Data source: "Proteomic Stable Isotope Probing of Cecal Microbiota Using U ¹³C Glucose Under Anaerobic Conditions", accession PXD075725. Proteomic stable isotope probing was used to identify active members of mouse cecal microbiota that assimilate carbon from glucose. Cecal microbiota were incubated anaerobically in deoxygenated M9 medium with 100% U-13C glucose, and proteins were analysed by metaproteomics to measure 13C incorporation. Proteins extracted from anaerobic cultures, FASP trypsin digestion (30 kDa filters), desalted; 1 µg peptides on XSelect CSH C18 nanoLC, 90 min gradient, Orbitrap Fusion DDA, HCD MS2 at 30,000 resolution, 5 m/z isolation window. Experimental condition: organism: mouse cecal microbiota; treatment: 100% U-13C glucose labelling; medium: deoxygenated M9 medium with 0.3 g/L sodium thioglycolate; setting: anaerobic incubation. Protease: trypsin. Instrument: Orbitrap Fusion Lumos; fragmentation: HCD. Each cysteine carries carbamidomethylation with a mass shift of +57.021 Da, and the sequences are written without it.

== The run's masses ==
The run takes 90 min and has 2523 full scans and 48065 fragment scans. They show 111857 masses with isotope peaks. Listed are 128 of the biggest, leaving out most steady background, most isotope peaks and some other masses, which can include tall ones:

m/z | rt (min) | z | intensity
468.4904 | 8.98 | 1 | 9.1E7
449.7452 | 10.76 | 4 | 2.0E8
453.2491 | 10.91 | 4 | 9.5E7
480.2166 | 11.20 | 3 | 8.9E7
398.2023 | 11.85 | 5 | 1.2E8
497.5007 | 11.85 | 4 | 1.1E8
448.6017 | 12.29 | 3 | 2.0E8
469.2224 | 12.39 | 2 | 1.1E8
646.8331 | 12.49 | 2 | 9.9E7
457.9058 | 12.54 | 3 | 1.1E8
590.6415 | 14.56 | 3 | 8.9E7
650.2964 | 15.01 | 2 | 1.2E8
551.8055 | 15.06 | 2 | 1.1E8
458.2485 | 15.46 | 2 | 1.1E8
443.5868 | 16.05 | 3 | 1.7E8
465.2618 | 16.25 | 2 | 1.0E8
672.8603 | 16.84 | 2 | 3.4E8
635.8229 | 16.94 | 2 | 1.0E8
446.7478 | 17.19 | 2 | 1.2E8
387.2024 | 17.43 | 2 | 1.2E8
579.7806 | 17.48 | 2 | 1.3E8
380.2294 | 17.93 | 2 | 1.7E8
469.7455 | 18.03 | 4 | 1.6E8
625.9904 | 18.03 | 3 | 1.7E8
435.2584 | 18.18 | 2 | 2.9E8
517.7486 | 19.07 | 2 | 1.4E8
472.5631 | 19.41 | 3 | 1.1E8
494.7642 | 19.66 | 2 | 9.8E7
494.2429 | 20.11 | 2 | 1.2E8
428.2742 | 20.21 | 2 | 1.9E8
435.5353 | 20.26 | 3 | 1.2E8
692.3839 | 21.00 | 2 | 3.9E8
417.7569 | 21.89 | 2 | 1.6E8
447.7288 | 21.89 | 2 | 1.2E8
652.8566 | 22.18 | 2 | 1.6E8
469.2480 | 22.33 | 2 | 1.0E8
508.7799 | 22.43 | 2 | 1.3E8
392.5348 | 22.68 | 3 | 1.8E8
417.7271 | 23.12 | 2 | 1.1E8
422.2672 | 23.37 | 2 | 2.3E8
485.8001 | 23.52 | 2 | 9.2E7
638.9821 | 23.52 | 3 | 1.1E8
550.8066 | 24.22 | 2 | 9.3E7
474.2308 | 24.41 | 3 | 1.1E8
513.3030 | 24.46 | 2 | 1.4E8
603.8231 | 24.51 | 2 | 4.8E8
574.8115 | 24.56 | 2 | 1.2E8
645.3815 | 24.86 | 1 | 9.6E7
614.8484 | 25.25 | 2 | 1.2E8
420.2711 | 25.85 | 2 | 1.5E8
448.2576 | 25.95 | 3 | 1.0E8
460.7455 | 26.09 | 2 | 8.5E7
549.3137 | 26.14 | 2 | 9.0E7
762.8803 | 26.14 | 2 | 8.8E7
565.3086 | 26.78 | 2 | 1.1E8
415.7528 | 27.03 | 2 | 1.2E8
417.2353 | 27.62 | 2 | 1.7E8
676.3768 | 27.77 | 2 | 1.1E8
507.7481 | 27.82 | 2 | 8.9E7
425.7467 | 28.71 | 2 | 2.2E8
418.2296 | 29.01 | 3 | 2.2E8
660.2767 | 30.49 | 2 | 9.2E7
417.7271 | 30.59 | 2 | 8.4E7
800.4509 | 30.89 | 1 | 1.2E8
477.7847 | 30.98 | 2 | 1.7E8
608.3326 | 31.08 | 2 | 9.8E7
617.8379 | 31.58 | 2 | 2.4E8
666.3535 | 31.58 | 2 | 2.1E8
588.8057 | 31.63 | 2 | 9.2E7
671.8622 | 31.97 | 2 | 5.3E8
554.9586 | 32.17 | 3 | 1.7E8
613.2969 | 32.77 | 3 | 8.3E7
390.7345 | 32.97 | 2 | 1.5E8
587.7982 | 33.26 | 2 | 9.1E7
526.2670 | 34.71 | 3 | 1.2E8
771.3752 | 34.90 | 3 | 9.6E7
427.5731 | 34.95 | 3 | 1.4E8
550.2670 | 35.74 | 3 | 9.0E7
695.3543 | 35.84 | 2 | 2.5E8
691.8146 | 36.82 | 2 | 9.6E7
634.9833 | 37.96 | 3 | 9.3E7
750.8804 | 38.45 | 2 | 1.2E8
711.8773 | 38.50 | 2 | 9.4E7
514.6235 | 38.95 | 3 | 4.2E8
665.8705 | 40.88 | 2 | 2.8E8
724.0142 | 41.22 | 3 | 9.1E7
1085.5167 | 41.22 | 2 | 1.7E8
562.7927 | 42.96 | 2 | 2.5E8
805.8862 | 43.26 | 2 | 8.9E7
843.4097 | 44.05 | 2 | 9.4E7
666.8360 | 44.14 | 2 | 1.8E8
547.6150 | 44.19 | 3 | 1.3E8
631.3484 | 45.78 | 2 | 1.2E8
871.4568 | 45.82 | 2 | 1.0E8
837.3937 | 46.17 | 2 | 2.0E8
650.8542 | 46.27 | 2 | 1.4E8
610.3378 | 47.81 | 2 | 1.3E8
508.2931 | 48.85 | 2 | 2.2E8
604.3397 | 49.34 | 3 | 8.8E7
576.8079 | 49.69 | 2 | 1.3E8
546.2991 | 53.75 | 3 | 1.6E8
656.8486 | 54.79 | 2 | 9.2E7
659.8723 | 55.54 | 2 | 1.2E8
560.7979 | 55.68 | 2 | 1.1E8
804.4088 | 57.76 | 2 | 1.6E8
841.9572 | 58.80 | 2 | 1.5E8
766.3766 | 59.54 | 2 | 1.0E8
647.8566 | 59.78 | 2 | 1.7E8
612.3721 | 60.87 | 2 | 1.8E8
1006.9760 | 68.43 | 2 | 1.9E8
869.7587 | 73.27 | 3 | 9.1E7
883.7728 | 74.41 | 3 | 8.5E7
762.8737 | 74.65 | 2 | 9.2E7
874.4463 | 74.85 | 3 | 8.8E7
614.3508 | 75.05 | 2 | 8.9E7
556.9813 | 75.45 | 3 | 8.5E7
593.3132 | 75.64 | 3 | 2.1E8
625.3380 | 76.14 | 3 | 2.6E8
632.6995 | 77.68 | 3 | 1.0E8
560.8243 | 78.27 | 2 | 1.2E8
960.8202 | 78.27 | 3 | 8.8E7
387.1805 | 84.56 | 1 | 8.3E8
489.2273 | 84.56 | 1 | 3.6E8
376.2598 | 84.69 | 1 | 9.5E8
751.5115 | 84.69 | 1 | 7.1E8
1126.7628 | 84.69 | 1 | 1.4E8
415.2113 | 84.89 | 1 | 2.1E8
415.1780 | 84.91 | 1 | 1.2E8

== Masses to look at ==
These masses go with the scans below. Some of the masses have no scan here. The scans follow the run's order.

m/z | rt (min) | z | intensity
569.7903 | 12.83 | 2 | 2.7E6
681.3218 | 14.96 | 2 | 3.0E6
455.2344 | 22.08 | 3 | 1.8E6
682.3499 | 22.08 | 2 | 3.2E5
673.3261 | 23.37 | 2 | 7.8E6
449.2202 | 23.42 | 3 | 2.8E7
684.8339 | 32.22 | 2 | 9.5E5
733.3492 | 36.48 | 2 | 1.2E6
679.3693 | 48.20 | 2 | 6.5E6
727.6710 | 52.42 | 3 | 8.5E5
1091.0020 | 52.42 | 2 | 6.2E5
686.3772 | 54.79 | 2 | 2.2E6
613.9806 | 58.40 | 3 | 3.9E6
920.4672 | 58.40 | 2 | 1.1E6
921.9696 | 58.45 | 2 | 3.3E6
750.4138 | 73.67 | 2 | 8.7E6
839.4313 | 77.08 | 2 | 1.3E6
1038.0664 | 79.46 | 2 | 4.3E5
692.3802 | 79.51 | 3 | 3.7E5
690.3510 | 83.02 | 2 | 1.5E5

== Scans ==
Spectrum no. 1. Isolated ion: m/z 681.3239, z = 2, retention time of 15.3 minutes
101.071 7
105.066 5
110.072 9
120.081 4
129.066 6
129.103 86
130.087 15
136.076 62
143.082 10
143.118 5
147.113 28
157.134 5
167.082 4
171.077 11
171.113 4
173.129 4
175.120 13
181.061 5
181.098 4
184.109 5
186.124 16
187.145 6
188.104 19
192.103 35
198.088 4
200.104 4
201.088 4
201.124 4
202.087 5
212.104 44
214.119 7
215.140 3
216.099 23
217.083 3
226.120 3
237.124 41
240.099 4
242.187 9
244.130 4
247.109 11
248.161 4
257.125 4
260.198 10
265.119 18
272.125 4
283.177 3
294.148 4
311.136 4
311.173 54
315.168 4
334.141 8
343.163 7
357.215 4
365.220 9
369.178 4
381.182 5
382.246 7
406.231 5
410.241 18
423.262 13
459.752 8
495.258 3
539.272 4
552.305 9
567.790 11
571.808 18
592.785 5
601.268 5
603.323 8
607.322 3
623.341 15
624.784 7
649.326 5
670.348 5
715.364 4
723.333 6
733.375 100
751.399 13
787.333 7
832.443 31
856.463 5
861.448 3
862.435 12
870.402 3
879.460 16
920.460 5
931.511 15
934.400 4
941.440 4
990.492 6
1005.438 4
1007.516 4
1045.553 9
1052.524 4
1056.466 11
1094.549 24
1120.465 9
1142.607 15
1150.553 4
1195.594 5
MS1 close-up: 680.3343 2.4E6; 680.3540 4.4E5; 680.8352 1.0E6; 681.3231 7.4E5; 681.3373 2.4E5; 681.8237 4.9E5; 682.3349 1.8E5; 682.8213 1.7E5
Proposed sequence: IKDAFGEGYSM[+15.9949]K
Match probability: 0.99
Explained peaks: 120.081 immonium F, 129.103 y1-18, 130.087 y1-17, 136.076 immonium Y, 147.113 y1, 242.187 b2, 294.148 y2, 357.215 b3, 381.182 y3, 410.241 b4-18, 592.785 y11-64^2, 601.268 y5, 624.784 y11^2, 649.326 p-64^2, 723.333 y7-64, 787.333 y7, 870.402 y8-64, 934.400 y8, 941.440 y9-64, 1005.438 y9, 1056.466 y10-64, 1120.465 y10

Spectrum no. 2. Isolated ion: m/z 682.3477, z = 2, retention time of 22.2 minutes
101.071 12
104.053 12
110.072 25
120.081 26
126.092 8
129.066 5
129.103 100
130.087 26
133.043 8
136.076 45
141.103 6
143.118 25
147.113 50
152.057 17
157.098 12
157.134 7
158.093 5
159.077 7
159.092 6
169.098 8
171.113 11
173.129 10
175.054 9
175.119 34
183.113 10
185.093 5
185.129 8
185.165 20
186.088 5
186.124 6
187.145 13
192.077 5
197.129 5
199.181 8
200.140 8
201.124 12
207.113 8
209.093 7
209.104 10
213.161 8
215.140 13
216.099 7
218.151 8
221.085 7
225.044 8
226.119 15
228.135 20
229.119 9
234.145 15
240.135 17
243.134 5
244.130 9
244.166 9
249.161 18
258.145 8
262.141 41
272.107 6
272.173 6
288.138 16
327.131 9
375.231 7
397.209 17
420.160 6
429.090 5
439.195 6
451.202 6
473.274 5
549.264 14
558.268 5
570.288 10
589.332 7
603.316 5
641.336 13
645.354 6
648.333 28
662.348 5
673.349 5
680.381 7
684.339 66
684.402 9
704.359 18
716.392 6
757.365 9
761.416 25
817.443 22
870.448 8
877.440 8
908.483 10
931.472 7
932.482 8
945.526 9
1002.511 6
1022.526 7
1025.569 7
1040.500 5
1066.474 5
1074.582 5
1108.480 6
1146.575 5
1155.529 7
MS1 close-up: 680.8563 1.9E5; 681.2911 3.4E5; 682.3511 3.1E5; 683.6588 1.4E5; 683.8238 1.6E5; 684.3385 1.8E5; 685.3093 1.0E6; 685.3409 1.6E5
Proposed sequence: ASMEKLDVDTVR
Match probability: 0.90
Explained peaks: 104.053 immonium M, 158.093 y1-17, 159.077 b2, 175.119 y1, 272.107 b3-18, 473.274 y8^2, 589.332 y5, 603.316 y10^2, 673.349 p-18^2, 704.359 y6, 817.443 y7, 1074.582 y9

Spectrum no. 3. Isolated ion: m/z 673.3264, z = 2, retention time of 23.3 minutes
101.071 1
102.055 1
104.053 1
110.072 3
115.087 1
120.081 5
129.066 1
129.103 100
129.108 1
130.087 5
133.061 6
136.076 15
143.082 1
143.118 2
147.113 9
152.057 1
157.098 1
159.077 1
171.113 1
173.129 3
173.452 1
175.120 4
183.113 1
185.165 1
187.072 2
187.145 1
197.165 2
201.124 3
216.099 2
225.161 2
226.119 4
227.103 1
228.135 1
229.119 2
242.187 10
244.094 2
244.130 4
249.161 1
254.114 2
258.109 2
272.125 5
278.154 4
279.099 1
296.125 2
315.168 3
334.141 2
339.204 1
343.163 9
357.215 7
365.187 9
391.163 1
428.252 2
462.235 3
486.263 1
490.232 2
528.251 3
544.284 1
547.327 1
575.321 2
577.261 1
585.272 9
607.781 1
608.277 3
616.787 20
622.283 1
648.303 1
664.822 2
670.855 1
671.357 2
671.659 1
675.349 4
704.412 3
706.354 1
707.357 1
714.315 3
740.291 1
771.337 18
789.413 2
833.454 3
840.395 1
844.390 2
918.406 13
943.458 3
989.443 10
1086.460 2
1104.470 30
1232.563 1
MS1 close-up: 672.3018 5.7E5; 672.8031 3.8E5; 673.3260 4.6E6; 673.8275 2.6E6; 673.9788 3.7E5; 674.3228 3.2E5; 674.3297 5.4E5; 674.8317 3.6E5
Relative to scan 1, this peptide measures about 15.99 Da lighter. The peaks in common include scan 1's b2, b3 and y1. Shifted by that mass: scan 1's y2 to 278.154, y3 to 365.187, y5 to 585.272, y7 to 771.337, y8 to 918.406.
Proposed sequence: IKDAFGEGYSMK
Match probability: 0.99
Explained peaks: 102.055 immonium E, 104.053 immonium M, 120.081 immonium F, 129.103 y1-18, 130.087 y1-17, 136.076 immonium Y, 147.113 y1, 159.077 int(DA-28), 187.072 int(DA), 225.161 b2-17, 242.187 b2, 244.094 int(GEG), 244.130 int(KD), 278.154 y2, 315.168 int(KDA), 334.141 int(DAF), 339.204 b3-18, 357.215 b3, 365.187 y3, 391.163 int(DAFG), 428.252 b4, 462.235 int(KDAF), 528.251 y4, 547.327 a5, 575.321 b5, 585.272 y5, 607.781 y11-18^2, 608.277 y11-17^2, 616.787 y11^2, 664.822 p-17^2, 714.315 y6, 771.337 y7, 918.406 y8, 989.443 y9, 1086.460 y10-18, 1104.470 y10, 1232.563 y11

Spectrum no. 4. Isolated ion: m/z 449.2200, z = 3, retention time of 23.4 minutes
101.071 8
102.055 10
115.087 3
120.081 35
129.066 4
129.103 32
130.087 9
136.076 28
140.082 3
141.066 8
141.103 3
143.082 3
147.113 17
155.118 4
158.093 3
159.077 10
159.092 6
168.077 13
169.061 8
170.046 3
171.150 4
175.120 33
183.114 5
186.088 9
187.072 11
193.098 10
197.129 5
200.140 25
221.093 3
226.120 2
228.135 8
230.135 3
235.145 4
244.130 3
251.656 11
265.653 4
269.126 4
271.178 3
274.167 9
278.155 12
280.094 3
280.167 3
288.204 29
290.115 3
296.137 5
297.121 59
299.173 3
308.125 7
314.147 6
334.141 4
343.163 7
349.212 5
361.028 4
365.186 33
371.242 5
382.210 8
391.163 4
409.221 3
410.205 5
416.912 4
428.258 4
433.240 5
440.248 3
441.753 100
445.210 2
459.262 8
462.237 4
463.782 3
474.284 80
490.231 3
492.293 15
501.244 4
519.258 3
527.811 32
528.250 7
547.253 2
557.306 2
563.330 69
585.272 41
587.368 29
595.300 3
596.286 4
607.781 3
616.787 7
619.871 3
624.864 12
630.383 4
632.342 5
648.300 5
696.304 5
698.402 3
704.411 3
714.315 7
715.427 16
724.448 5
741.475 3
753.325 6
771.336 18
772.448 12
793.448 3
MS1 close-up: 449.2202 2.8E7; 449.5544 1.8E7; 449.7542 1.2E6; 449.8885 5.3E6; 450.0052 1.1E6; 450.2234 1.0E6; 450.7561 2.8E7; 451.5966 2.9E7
The same neutral mass as scan 3, at another charge and at about the same time. Shared peaks include scan 3's y1, y2, y3, y4, y5, y6, y7 and y11^2.
Proposed sequence: IKDAFGEGYSMK
Match probability: 0.99
Explained peaks: 102.055 immonium E, 120.081 immonium F, 129.103 y1-18, 130.087 y1-17, 136.076 immonium Y, 147.113 y1, 278.155 y2, 290.115 int(GYS-18), 308.125 int(GYS), 334.141 int(DAF), 365.186 y3, 391.163 int(DAFG), 462.237 int(KDAF), 528.250 y4, 557.306 b5-18, 585.272 y5, 607.781 y11-18^2, 616.787 y11^2, 632.342 b6, 696.304 y6-18, 714.315 y6, 753.325 y7-18, 771.336 y7

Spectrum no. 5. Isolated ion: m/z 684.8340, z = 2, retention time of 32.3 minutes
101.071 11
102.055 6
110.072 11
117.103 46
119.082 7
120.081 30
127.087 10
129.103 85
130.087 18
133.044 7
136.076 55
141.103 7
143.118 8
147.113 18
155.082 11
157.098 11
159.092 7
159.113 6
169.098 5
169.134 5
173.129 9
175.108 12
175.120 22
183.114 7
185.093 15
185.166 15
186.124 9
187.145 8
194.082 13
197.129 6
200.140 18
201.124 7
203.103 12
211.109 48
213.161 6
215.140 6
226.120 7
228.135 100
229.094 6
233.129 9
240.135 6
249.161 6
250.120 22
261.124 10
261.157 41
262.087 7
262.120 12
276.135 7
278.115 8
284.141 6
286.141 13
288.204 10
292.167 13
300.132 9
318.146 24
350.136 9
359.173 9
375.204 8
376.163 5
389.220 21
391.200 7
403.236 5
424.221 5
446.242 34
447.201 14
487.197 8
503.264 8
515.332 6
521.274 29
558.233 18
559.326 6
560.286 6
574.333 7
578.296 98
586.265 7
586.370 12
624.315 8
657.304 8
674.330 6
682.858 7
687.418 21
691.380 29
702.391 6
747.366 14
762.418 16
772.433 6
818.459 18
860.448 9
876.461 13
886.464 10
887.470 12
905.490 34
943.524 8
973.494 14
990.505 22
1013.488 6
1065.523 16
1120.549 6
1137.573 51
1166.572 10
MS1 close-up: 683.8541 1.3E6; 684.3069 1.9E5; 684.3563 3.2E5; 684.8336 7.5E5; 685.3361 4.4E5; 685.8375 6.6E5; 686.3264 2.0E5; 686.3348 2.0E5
Proposed sequence: TTTCSMTANILR
Match probability: 0.90
Explained peaks: 133.044 immonium C(cam), 175.108 a2, 175.120 y1, 185.093 b2-18, 203.103 b2, 286.141 b3-18, 288.204 y2, 515.332 y4, 586.370 y5, 687.418 y6, 818.459 y7, 905.490 y8, 1065.523 y9, 1166.572 y10

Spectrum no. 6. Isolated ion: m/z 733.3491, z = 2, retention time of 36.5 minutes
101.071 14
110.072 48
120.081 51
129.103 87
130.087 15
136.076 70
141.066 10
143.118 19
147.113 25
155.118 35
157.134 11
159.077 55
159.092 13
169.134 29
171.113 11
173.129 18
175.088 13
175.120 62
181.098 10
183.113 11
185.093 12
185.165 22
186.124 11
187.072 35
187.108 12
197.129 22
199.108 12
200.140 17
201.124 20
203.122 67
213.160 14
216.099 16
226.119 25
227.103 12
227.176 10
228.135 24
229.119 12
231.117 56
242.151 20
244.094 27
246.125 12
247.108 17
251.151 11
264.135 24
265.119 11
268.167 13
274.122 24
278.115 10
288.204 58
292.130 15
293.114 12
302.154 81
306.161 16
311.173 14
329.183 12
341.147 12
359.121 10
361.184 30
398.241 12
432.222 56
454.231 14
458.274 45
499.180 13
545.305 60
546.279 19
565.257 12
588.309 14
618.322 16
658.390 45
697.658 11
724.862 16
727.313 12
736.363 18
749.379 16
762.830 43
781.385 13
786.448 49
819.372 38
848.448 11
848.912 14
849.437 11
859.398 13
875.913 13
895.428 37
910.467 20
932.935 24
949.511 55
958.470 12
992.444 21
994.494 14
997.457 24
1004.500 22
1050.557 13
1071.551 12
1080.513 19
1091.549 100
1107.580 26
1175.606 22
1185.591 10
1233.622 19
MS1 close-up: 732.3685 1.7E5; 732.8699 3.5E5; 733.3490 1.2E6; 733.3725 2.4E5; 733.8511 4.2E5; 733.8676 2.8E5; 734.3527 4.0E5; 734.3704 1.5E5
Proposed sequence: DAGDGTYQIIAGER
Match probability: 0.99
Explained peaks: 101.071 immonium Q, 136.076 immonium Y, 159.077 a2, 175.120 y1, 187.072 b2, 216.099 a3, 242.151 int(IAG), 244.094 b3, 359.121 b4, 361.184 y3, 432.222 y4, 499.180 b6-18, 545.305 y5, 658.390 y6, 786.448 y7, 949.511 y8, 1050.557 y9, 1107.580 y10

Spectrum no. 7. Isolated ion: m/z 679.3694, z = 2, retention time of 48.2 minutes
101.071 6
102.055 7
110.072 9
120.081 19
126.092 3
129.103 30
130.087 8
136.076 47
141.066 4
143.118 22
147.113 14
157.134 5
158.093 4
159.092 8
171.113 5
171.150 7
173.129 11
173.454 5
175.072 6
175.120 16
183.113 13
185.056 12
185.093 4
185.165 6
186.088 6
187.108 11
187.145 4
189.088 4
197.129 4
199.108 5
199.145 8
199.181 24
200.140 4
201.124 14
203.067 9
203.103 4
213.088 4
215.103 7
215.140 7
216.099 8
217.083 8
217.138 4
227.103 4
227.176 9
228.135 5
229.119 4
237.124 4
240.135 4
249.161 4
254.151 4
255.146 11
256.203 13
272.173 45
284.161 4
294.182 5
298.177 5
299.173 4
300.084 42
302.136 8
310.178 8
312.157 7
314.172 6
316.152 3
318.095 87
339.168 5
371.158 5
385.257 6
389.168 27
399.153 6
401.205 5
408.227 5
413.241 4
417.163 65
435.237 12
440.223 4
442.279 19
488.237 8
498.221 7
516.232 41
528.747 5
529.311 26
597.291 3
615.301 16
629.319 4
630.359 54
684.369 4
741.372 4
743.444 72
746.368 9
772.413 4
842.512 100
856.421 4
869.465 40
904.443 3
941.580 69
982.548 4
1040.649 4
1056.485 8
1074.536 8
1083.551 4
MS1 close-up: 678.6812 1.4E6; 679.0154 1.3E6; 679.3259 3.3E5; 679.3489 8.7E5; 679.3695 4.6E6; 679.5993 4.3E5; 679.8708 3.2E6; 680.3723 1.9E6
Proposed sequence: DSDVVVITSGIPR
Match probability: 0.99
Explained peaks: 143.118 int(GI-28), 158.093 y1-17, 171.113 int(GI), 171.150 int(VV-28), 175.072 a2, 175.120 y1, 185.056 b2-18, 187.108 int(DV-28), 187.145 int(IT-28), 189.088 int(TS), 197.129 int(IT-18), 199.145 int(VV), 203.067 b2, 215.103 int(DV), 215.140 int(IT), 255.146 y2-17, 272.173 y2, 300.084 b3-18, 302.136 int(SDV), 314.172 int(DVV), 318.095 b3, 385.257 y3, 389.168 a4, 399.153 b4-18, 401.205 int(SDVV), 413.241 int(DVVV), 417.163 b4, 442.279 y4, 488.237 a5, 498.221 b5-18, 516.232 b5, 529.311 y5, 597.291 b6-18, 615.301 b6, 630.359 y6, 743.444 y7, 842.512 y8, 941.580 y9, 1040.649 y10

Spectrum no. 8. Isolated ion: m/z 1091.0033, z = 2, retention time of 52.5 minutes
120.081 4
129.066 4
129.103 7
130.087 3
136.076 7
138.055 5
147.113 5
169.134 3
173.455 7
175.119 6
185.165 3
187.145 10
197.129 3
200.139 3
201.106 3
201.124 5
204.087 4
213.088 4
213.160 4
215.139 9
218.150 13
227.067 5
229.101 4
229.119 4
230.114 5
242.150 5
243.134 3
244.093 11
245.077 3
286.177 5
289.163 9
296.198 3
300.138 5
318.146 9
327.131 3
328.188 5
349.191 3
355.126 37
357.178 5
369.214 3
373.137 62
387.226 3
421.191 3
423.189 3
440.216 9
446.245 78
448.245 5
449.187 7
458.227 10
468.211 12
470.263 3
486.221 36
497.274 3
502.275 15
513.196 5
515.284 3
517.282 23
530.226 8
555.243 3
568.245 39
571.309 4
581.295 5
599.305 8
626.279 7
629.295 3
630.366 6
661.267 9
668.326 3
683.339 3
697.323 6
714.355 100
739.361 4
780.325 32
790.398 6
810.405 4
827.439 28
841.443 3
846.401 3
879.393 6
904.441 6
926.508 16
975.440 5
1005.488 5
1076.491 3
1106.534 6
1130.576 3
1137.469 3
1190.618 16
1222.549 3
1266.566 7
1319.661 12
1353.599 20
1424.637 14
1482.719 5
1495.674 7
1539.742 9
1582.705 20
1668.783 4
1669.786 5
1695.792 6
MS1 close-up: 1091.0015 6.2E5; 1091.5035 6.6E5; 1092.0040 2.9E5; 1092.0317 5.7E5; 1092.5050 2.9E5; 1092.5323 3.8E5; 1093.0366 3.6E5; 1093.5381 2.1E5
Proposed sequence: EDQIISAASCTTNCLAPMAK
Match probability: 0.99
Explained peaks: 129.103 y1-18, 130.087 y1-17, 147.113 y1, 200.139 y2-18, 201.106 int(PM-28), 201.124 y2-17, 218.150 y2, 227.067 b2-18, 229.101 int(PM), 230.114 int(SAA), 242.150 int(QI), 244.093 int(DQ), 245.077 b2, 300.138 int(APM), 349.191 y3, 355.126 b3-18, 357.178 int(DQI), 373.137 b3, 446.245 y4, 458.227 a4, 468.211 b4-18, 470.263 int(DQII), 486.221 b4, 517.282 y5, 571.309 a5, 581.295 b5-18, 599.305 b5, 630.366 y6, 668.326 b6-18, 739.361 b7-18, 790.398 y7, 810.405 b8-18, 904.441 y8, 1005.488 y9, 1106.534 y10, 1266.566 y11, 1353.599 y12, 1424.637 y13, 1495.674 y14, 1582.705 y15, 1695.792 y16

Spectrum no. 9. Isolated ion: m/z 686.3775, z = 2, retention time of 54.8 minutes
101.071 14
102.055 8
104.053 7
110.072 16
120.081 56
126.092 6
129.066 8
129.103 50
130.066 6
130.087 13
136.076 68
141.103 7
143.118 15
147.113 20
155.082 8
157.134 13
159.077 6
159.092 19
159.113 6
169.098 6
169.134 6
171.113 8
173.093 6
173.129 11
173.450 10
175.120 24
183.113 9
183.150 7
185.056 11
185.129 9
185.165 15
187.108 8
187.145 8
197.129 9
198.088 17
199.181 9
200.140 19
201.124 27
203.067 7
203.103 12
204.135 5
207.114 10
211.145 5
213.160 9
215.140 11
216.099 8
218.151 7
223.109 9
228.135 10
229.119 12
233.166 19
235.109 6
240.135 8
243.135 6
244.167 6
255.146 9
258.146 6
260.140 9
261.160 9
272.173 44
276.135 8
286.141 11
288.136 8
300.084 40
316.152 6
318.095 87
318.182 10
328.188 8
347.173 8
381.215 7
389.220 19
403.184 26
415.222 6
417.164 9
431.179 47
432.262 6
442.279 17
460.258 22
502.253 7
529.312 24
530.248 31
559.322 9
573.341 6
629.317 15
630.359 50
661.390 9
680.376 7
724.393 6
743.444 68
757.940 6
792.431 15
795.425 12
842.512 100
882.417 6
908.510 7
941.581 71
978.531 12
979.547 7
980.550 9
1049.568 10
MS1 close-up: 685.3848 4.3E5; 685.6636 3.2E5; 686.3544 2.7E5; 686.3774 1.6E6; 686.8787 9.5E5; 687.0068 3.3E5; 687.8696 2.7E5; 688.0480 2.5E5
Proposed sequence: unidentified

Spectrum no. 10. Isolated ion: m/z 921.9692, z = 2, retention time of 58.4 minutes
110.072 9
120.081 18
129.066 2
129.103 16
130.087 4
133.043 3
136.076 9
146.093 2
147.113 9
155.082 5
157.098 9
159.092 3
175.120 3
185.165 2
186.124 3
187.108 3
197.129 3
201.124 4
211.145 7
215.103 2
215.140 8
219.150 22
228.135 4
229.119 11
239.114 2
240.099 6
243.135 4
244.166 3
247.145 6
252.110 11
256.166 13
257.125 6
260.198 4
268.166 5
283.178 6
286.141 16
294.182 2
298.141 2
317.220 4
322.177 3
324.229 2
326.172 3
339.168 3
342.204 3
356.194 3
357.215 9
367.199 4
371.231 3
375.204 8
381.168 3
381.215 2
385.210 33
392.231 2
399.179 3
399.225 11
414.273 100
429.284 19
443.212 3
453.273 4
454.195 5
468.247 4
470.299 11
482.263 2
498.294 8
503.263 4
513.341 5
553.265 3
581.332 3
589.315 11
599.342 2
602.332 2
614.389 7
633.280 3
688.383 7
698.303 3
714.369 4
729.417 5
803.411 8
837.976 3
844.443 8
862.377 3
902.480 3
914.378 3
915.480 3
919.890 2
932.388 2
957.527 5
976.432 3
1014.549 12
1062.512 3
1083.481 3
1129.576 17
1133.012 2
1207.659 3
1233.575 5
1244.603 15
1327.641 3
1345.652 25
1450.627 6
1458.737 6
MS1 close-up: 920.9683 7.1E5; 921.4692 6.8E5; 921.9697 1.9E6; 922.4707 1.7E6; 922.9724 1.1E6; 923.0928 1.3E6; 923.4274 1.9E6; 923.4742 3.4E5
Proposed sequence: HNFYAGPSILSEYTIK isolated at M+3
Match probability: 0.35
Explained peaks: 110.072 immonium H, 120.081 immonium F, 129.103 y1-18, 130.087 y1-17, 136.076 immonium Y, 147.113 y1, 252.110 b2, 260.198 y2, 381.168 b3-18, 399.179 b3, 633.280 b5, 1207.659 y11

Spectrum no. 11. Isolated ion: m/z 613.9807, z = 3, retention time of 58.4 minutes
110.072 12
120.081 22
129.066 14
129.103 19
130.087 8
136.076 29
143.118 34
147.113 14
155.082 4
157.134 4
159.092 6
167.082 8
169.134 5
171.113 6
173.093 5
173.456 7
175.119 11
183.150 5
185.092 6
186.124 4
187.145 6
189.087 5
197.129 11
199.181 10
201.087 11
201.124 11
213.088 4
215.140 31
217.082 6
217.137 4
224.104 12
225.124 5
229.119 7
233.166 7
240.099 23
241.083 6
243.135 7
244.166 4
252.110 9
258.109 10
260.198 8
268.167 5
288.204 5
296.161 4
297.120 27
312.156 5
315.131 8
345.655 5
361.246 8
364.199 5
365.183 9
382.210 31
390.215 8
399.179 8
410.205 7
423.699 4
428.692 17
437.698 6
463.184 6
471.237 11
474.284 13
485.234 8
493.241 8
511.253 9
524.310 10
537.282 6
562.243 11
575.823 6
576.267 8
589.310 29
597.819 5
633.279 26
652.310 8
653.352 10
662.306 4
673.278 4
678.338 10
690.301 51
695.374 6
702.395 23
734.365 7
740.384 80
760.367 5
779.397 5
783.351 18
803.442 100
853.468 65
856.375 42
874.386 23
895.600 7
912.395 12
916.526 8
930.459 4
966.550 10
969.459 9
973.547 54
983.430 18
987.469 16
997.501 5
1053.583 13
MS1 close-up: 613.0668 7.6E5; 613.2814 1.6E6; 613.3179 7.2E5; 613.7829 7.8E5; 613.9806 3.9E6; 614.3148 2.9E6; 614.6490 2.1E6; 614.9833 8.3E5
Proposed sequence: HNFYAGPSILSEYTIK
Match probability: 0.99
Explained peaks: 110.072 immonium H, 120.081 immonium F, 129.103 y1-18, 130.087 y1-17, 136.076 immonium Y, 147.113 y1, 252.110 b2, 260.198 y2, 345.655 b6^2, 361.246 y3, 399.179 b3, 428.692 b8-18^2, 437.698 b8^2, 485.234 b9-18^2, 524.310 y4, 562.243 b4, 575.823 y10^2, 633.279 b5, 653.352 y5, 662.306 a6, 673.278 b6-17, 690.301 b6, 740.384 y6, 853.468 y7, 856.375 b8-18, 874.386 b8, 966.550 y8, 969.459 b9-18, 987.469 b9, 1053.583 y9
Likely interfering peptide: ELAEMDFGWK [z=2] - 243.135 b2, 390.215 y3, 537.282 y4, 652.310 y5, 783.351 y6, 912.395 y7, 983.430 y8

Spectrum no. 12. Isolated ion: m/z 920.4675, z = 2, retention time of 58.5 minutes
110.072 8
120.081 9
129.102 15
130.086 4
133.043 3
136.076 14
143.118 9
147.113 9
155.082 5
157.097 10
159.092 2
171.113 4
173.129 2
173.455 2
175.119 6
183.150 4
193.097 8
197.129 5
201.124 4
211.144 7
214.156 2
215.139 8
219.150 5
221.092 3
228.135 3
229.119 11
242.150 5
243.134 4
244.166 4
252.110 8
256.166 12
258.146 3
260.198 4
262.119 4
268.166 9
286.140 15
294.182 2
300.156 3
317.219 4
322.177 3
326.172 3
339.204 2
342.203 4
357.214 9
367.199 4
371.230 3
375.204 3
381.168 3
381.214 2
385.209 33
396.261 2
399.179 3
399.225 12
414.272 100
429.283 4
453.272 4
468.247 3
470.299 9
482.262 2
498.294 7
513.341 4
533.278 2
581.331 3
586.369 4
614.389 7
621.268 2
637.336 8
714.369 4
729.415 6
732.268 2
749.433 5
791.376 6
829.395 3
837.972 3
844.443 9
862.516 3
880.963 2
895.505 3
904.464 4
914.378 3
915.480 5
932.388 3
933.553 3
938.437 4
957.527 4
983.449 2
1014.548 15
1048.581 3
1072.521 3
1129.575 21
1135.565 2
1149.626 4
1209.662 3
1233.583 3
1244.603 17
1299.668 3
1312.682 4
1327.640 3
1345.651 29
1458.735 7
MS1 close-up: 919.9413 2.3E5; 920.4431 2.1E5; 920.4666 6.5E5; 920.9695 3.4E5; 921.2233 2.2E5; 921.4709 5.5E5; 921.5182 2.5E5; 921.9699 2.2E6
The same neutral mass as scan 11, at another charge and at about the same time. Shared peaks include that scan's b2, b3, y1 and y2.
Proposed sequence: HNFYAGPSILSEYTIK
Match probability: 0.90
Explained peaks: 110.072 immonium H, 120.081 immonium F, 129.102 y1-18, 130.086 y1-17, 136.076 immonium Y, 147.113 y1, 252.110 b2, 260.198 y2, 381.168 b3-18, 399.179 b3

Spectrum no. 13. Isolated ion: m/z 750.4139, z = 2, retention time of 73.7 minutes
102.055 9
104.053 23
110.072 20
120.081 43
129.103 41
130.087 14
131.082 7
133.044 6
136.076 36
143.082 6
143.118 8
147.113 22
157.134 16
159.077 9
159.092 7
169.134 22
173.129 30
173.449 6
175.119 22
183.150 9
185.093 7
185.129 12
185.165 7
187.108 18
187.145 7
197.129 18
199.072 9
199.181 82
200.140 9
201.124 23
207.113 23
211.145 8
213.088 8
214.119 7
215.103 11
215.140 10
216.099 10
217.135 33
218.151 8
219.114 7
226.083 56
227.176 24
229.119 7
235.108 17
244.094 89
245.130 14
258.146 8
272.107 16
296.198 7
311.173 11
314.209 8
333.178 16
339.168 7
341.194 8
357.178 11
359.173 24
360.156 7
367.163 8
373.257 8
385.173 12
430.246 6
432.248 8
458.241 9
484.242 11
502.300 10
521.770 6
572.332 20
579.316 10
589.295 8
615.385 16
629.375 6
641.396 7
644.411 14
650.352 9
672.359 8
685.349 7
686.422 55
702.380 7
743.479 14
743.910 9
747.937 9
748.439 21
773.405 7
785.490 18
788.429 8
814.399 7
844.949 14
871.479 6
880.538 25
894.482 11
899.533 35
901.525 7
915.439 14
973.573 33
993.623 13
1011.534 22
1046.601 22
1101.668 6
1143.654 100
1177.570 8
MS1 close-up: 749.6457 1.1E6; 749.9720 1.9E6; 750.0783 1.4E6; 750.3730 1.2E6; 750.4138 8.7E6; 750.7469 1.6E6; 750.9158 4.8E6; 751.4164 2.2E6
Proposed sequence: ENLPFNVALEVVR
Match probability: 0.99
Explained peaks: 102.055 a1, 120.081 immonium F, 175.119 y1, 216.099 a2, 226.083 b2-18, 244.094 b2, 339.168 b3-18, 357.178 b3, 359.173 int(PFN), 373.257 y3, 458.241 int(PFNV), 502.300 y4, 572.332 y10^2, 615.385 y5, 686.422 y6, 785.490 y7, 899.533 y8, 1046.601 y9, 1143.654 y10

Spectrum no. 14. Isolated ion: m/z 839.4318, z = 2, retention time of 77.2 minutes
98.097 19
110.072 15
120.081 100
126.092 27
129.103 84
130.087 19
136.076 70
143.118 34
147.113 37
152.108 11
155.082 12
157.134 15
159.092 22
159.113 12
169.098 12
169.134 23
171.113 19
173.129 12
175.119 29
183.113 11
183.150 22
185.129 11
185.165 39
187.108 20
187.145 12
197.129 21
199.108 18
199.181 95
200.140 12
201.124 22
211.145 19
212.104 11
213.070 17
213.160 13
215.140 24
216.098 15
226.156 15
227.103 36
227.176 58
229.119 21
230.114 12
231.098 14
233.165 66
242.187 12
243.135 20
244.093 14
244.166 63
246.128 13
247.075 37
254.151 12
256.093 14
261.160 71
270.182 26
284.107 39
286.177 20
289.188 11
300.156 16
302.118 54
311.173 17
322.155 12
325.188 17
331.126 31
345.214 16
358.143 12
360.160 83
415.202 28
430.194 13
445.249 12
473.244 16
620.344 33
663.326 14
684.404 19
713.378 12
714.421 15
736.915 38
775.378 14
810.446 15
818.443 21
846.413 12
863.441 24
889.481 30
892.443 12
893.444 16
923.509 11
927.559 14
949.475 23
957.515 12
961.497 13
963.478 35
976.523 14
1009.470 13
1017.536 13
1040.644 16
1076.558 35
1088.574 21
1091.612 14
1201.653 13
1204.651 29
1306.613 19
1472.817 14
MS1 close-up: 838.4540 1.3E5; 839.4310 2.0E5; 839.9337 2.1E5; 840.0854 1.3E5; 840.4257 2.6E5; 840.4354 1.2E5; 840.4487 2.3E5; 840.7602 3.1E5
Proposed sequence: VIGIEYVEEAIEDAK
Match probability: 0.25
Explained peaks: 129.103 y1-18, 130.087 y1-17, 136.076 immonium Y, 147.113 y1, 185.165 a2, 200.140 y2-18, 201.124 y2-17, 213.160 b2, 242.187 a3, 270.182 b3, 775.378 y7

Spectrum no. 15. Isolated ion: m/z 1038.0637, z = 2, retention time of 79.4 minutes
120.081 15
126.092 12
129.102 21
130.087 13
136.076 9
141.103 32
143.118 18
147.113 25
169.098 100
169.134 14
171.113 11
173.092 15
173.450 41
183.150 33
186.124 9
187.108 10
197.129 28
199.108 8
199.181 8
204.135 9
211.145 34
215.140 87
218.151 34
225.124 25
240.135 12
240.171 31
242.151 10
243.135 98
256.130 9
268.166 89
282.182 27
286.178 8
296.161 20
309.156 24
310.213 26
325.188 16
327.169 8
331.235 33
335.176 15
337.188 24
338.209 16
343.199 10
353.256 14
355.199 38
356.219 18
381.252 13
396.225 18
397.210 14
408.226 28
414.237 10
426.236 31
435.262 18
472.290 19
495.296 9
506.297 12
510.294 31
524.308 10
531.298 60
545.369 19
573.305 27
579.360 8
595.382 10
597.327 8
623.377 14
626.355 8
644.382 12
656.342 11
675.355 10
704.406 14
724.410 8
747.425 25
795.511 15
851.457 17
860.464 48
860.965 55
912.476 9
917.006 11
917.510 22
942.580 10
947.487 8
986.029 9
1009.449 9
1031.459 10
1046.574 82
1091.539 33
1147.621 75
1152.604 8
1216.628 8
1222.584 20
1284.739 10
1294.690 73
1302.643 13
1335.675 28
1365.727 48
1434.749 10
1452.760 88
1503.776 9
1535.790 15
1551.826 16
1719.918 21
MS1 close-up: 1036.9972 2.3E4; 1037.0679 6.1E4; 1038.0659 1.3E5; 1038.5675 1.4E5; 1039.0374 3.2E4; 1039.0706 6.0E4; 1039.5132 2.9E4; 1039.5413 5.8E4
Proposed sequence: EILPAVSEFTGGLSETILAK
Match probability: 0.90
Explained peaks: 120.081 immonium F, 129.102 y1-18, 130.087 y1-17, 147.113 y1, 215.140 a2, 218.151 y2, 225.124 b2-18, 243.135 b2, 268.166 int(PAV), 282.182 int(LPA), 331.235 y3, 338.209 b3-18, 355.199 int(PAVS), 356.219 b3, 381.252 int(LPAV), 435.262 b4-18, 506.297 b5-18, 524.308 b5, 545.369 y5, 595.382 a6, 623.377 b6, 851.457 y17-18^2, 860.464 y17^2, 860.965 y17^2 iso1, 917.006 y18^2, 917.510 y18^2 iso1, 1365.727 y13, 1434.749 y14-18, 1452.760 y14, 1551.826 y15, 1719.918 y17

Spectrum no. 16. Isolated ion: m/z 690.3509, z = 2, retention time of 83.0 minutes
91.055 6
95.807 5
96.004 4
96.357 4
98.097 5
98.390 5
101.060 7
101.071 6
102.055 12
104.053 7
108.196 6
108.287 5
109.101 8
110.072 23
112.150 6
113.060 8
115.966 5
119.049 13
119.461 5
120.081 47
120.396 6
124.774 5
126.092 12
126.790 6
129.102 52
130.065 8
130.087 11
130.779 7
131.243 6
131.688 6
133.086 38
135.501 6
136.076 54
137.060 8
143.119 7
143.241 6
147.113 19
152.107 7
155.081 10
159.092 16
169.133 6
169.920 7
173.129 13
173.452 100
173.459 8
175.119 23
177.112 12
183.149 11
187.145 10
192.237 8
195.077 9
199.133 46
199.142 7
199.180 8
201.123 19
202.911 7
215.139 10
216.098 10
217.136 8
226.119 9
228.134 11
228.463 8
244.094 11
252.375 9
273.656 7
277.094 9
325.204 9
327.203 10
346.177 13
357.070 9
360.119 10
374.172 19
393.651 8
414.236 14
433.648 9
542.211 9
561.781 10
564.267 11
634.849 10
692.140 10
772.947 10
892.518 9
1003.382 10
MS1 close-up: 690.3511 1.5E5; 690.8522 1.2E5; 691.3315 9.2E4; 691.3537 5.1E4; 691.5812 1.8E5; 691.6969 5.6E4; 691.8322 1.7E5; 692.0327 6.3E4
Proposed sequence: no confident match

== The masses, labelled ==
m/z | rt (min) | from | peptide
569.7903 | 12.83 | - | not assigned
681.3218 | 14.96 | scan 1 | IKDAFGEGYSM[+15.9949]K
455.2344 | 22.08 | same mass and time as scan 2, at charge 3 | ASMEKLDVDTVR
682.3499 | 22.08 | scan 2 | ASMEKLDVDTVR
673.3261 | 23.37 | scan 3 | IKDAFGEGYSMK
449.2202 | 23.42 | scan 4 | IKDAFGEGYSMK
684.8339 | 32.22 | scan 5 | TTTCSMTANILR
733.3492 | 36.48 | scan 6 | DAGDGTYQIIAGER
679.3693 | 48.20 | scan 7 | DSDVVVITSGIPR
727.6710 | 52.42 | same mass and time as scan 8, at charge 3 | EDQIISAASCTTNCLAPMAK
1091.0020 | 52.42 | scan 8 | EDQIISAASCTTNCLAPMAK
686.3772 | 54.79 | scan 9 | not assigned
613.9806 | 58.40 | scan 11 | HNFYAGPSILSEYTIK
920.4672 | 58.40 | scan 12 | HNFYAGPSILSEYTIK
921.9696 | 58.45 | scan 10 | HNFYAGPSILSEYTIK isolated at M+3 (only a guess)
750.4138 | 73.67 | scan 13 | ENLPFNVALEVVR
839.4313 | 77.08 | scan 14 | VIGIEYVEEAIEDAK (only a guess)
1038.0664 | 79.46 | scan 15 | EILPAVSEFTGGLSETILAK
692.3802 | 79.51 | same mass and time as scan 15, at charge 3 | EILPAVSEFTGGLSETILAK
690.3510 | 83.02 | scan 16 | not assigned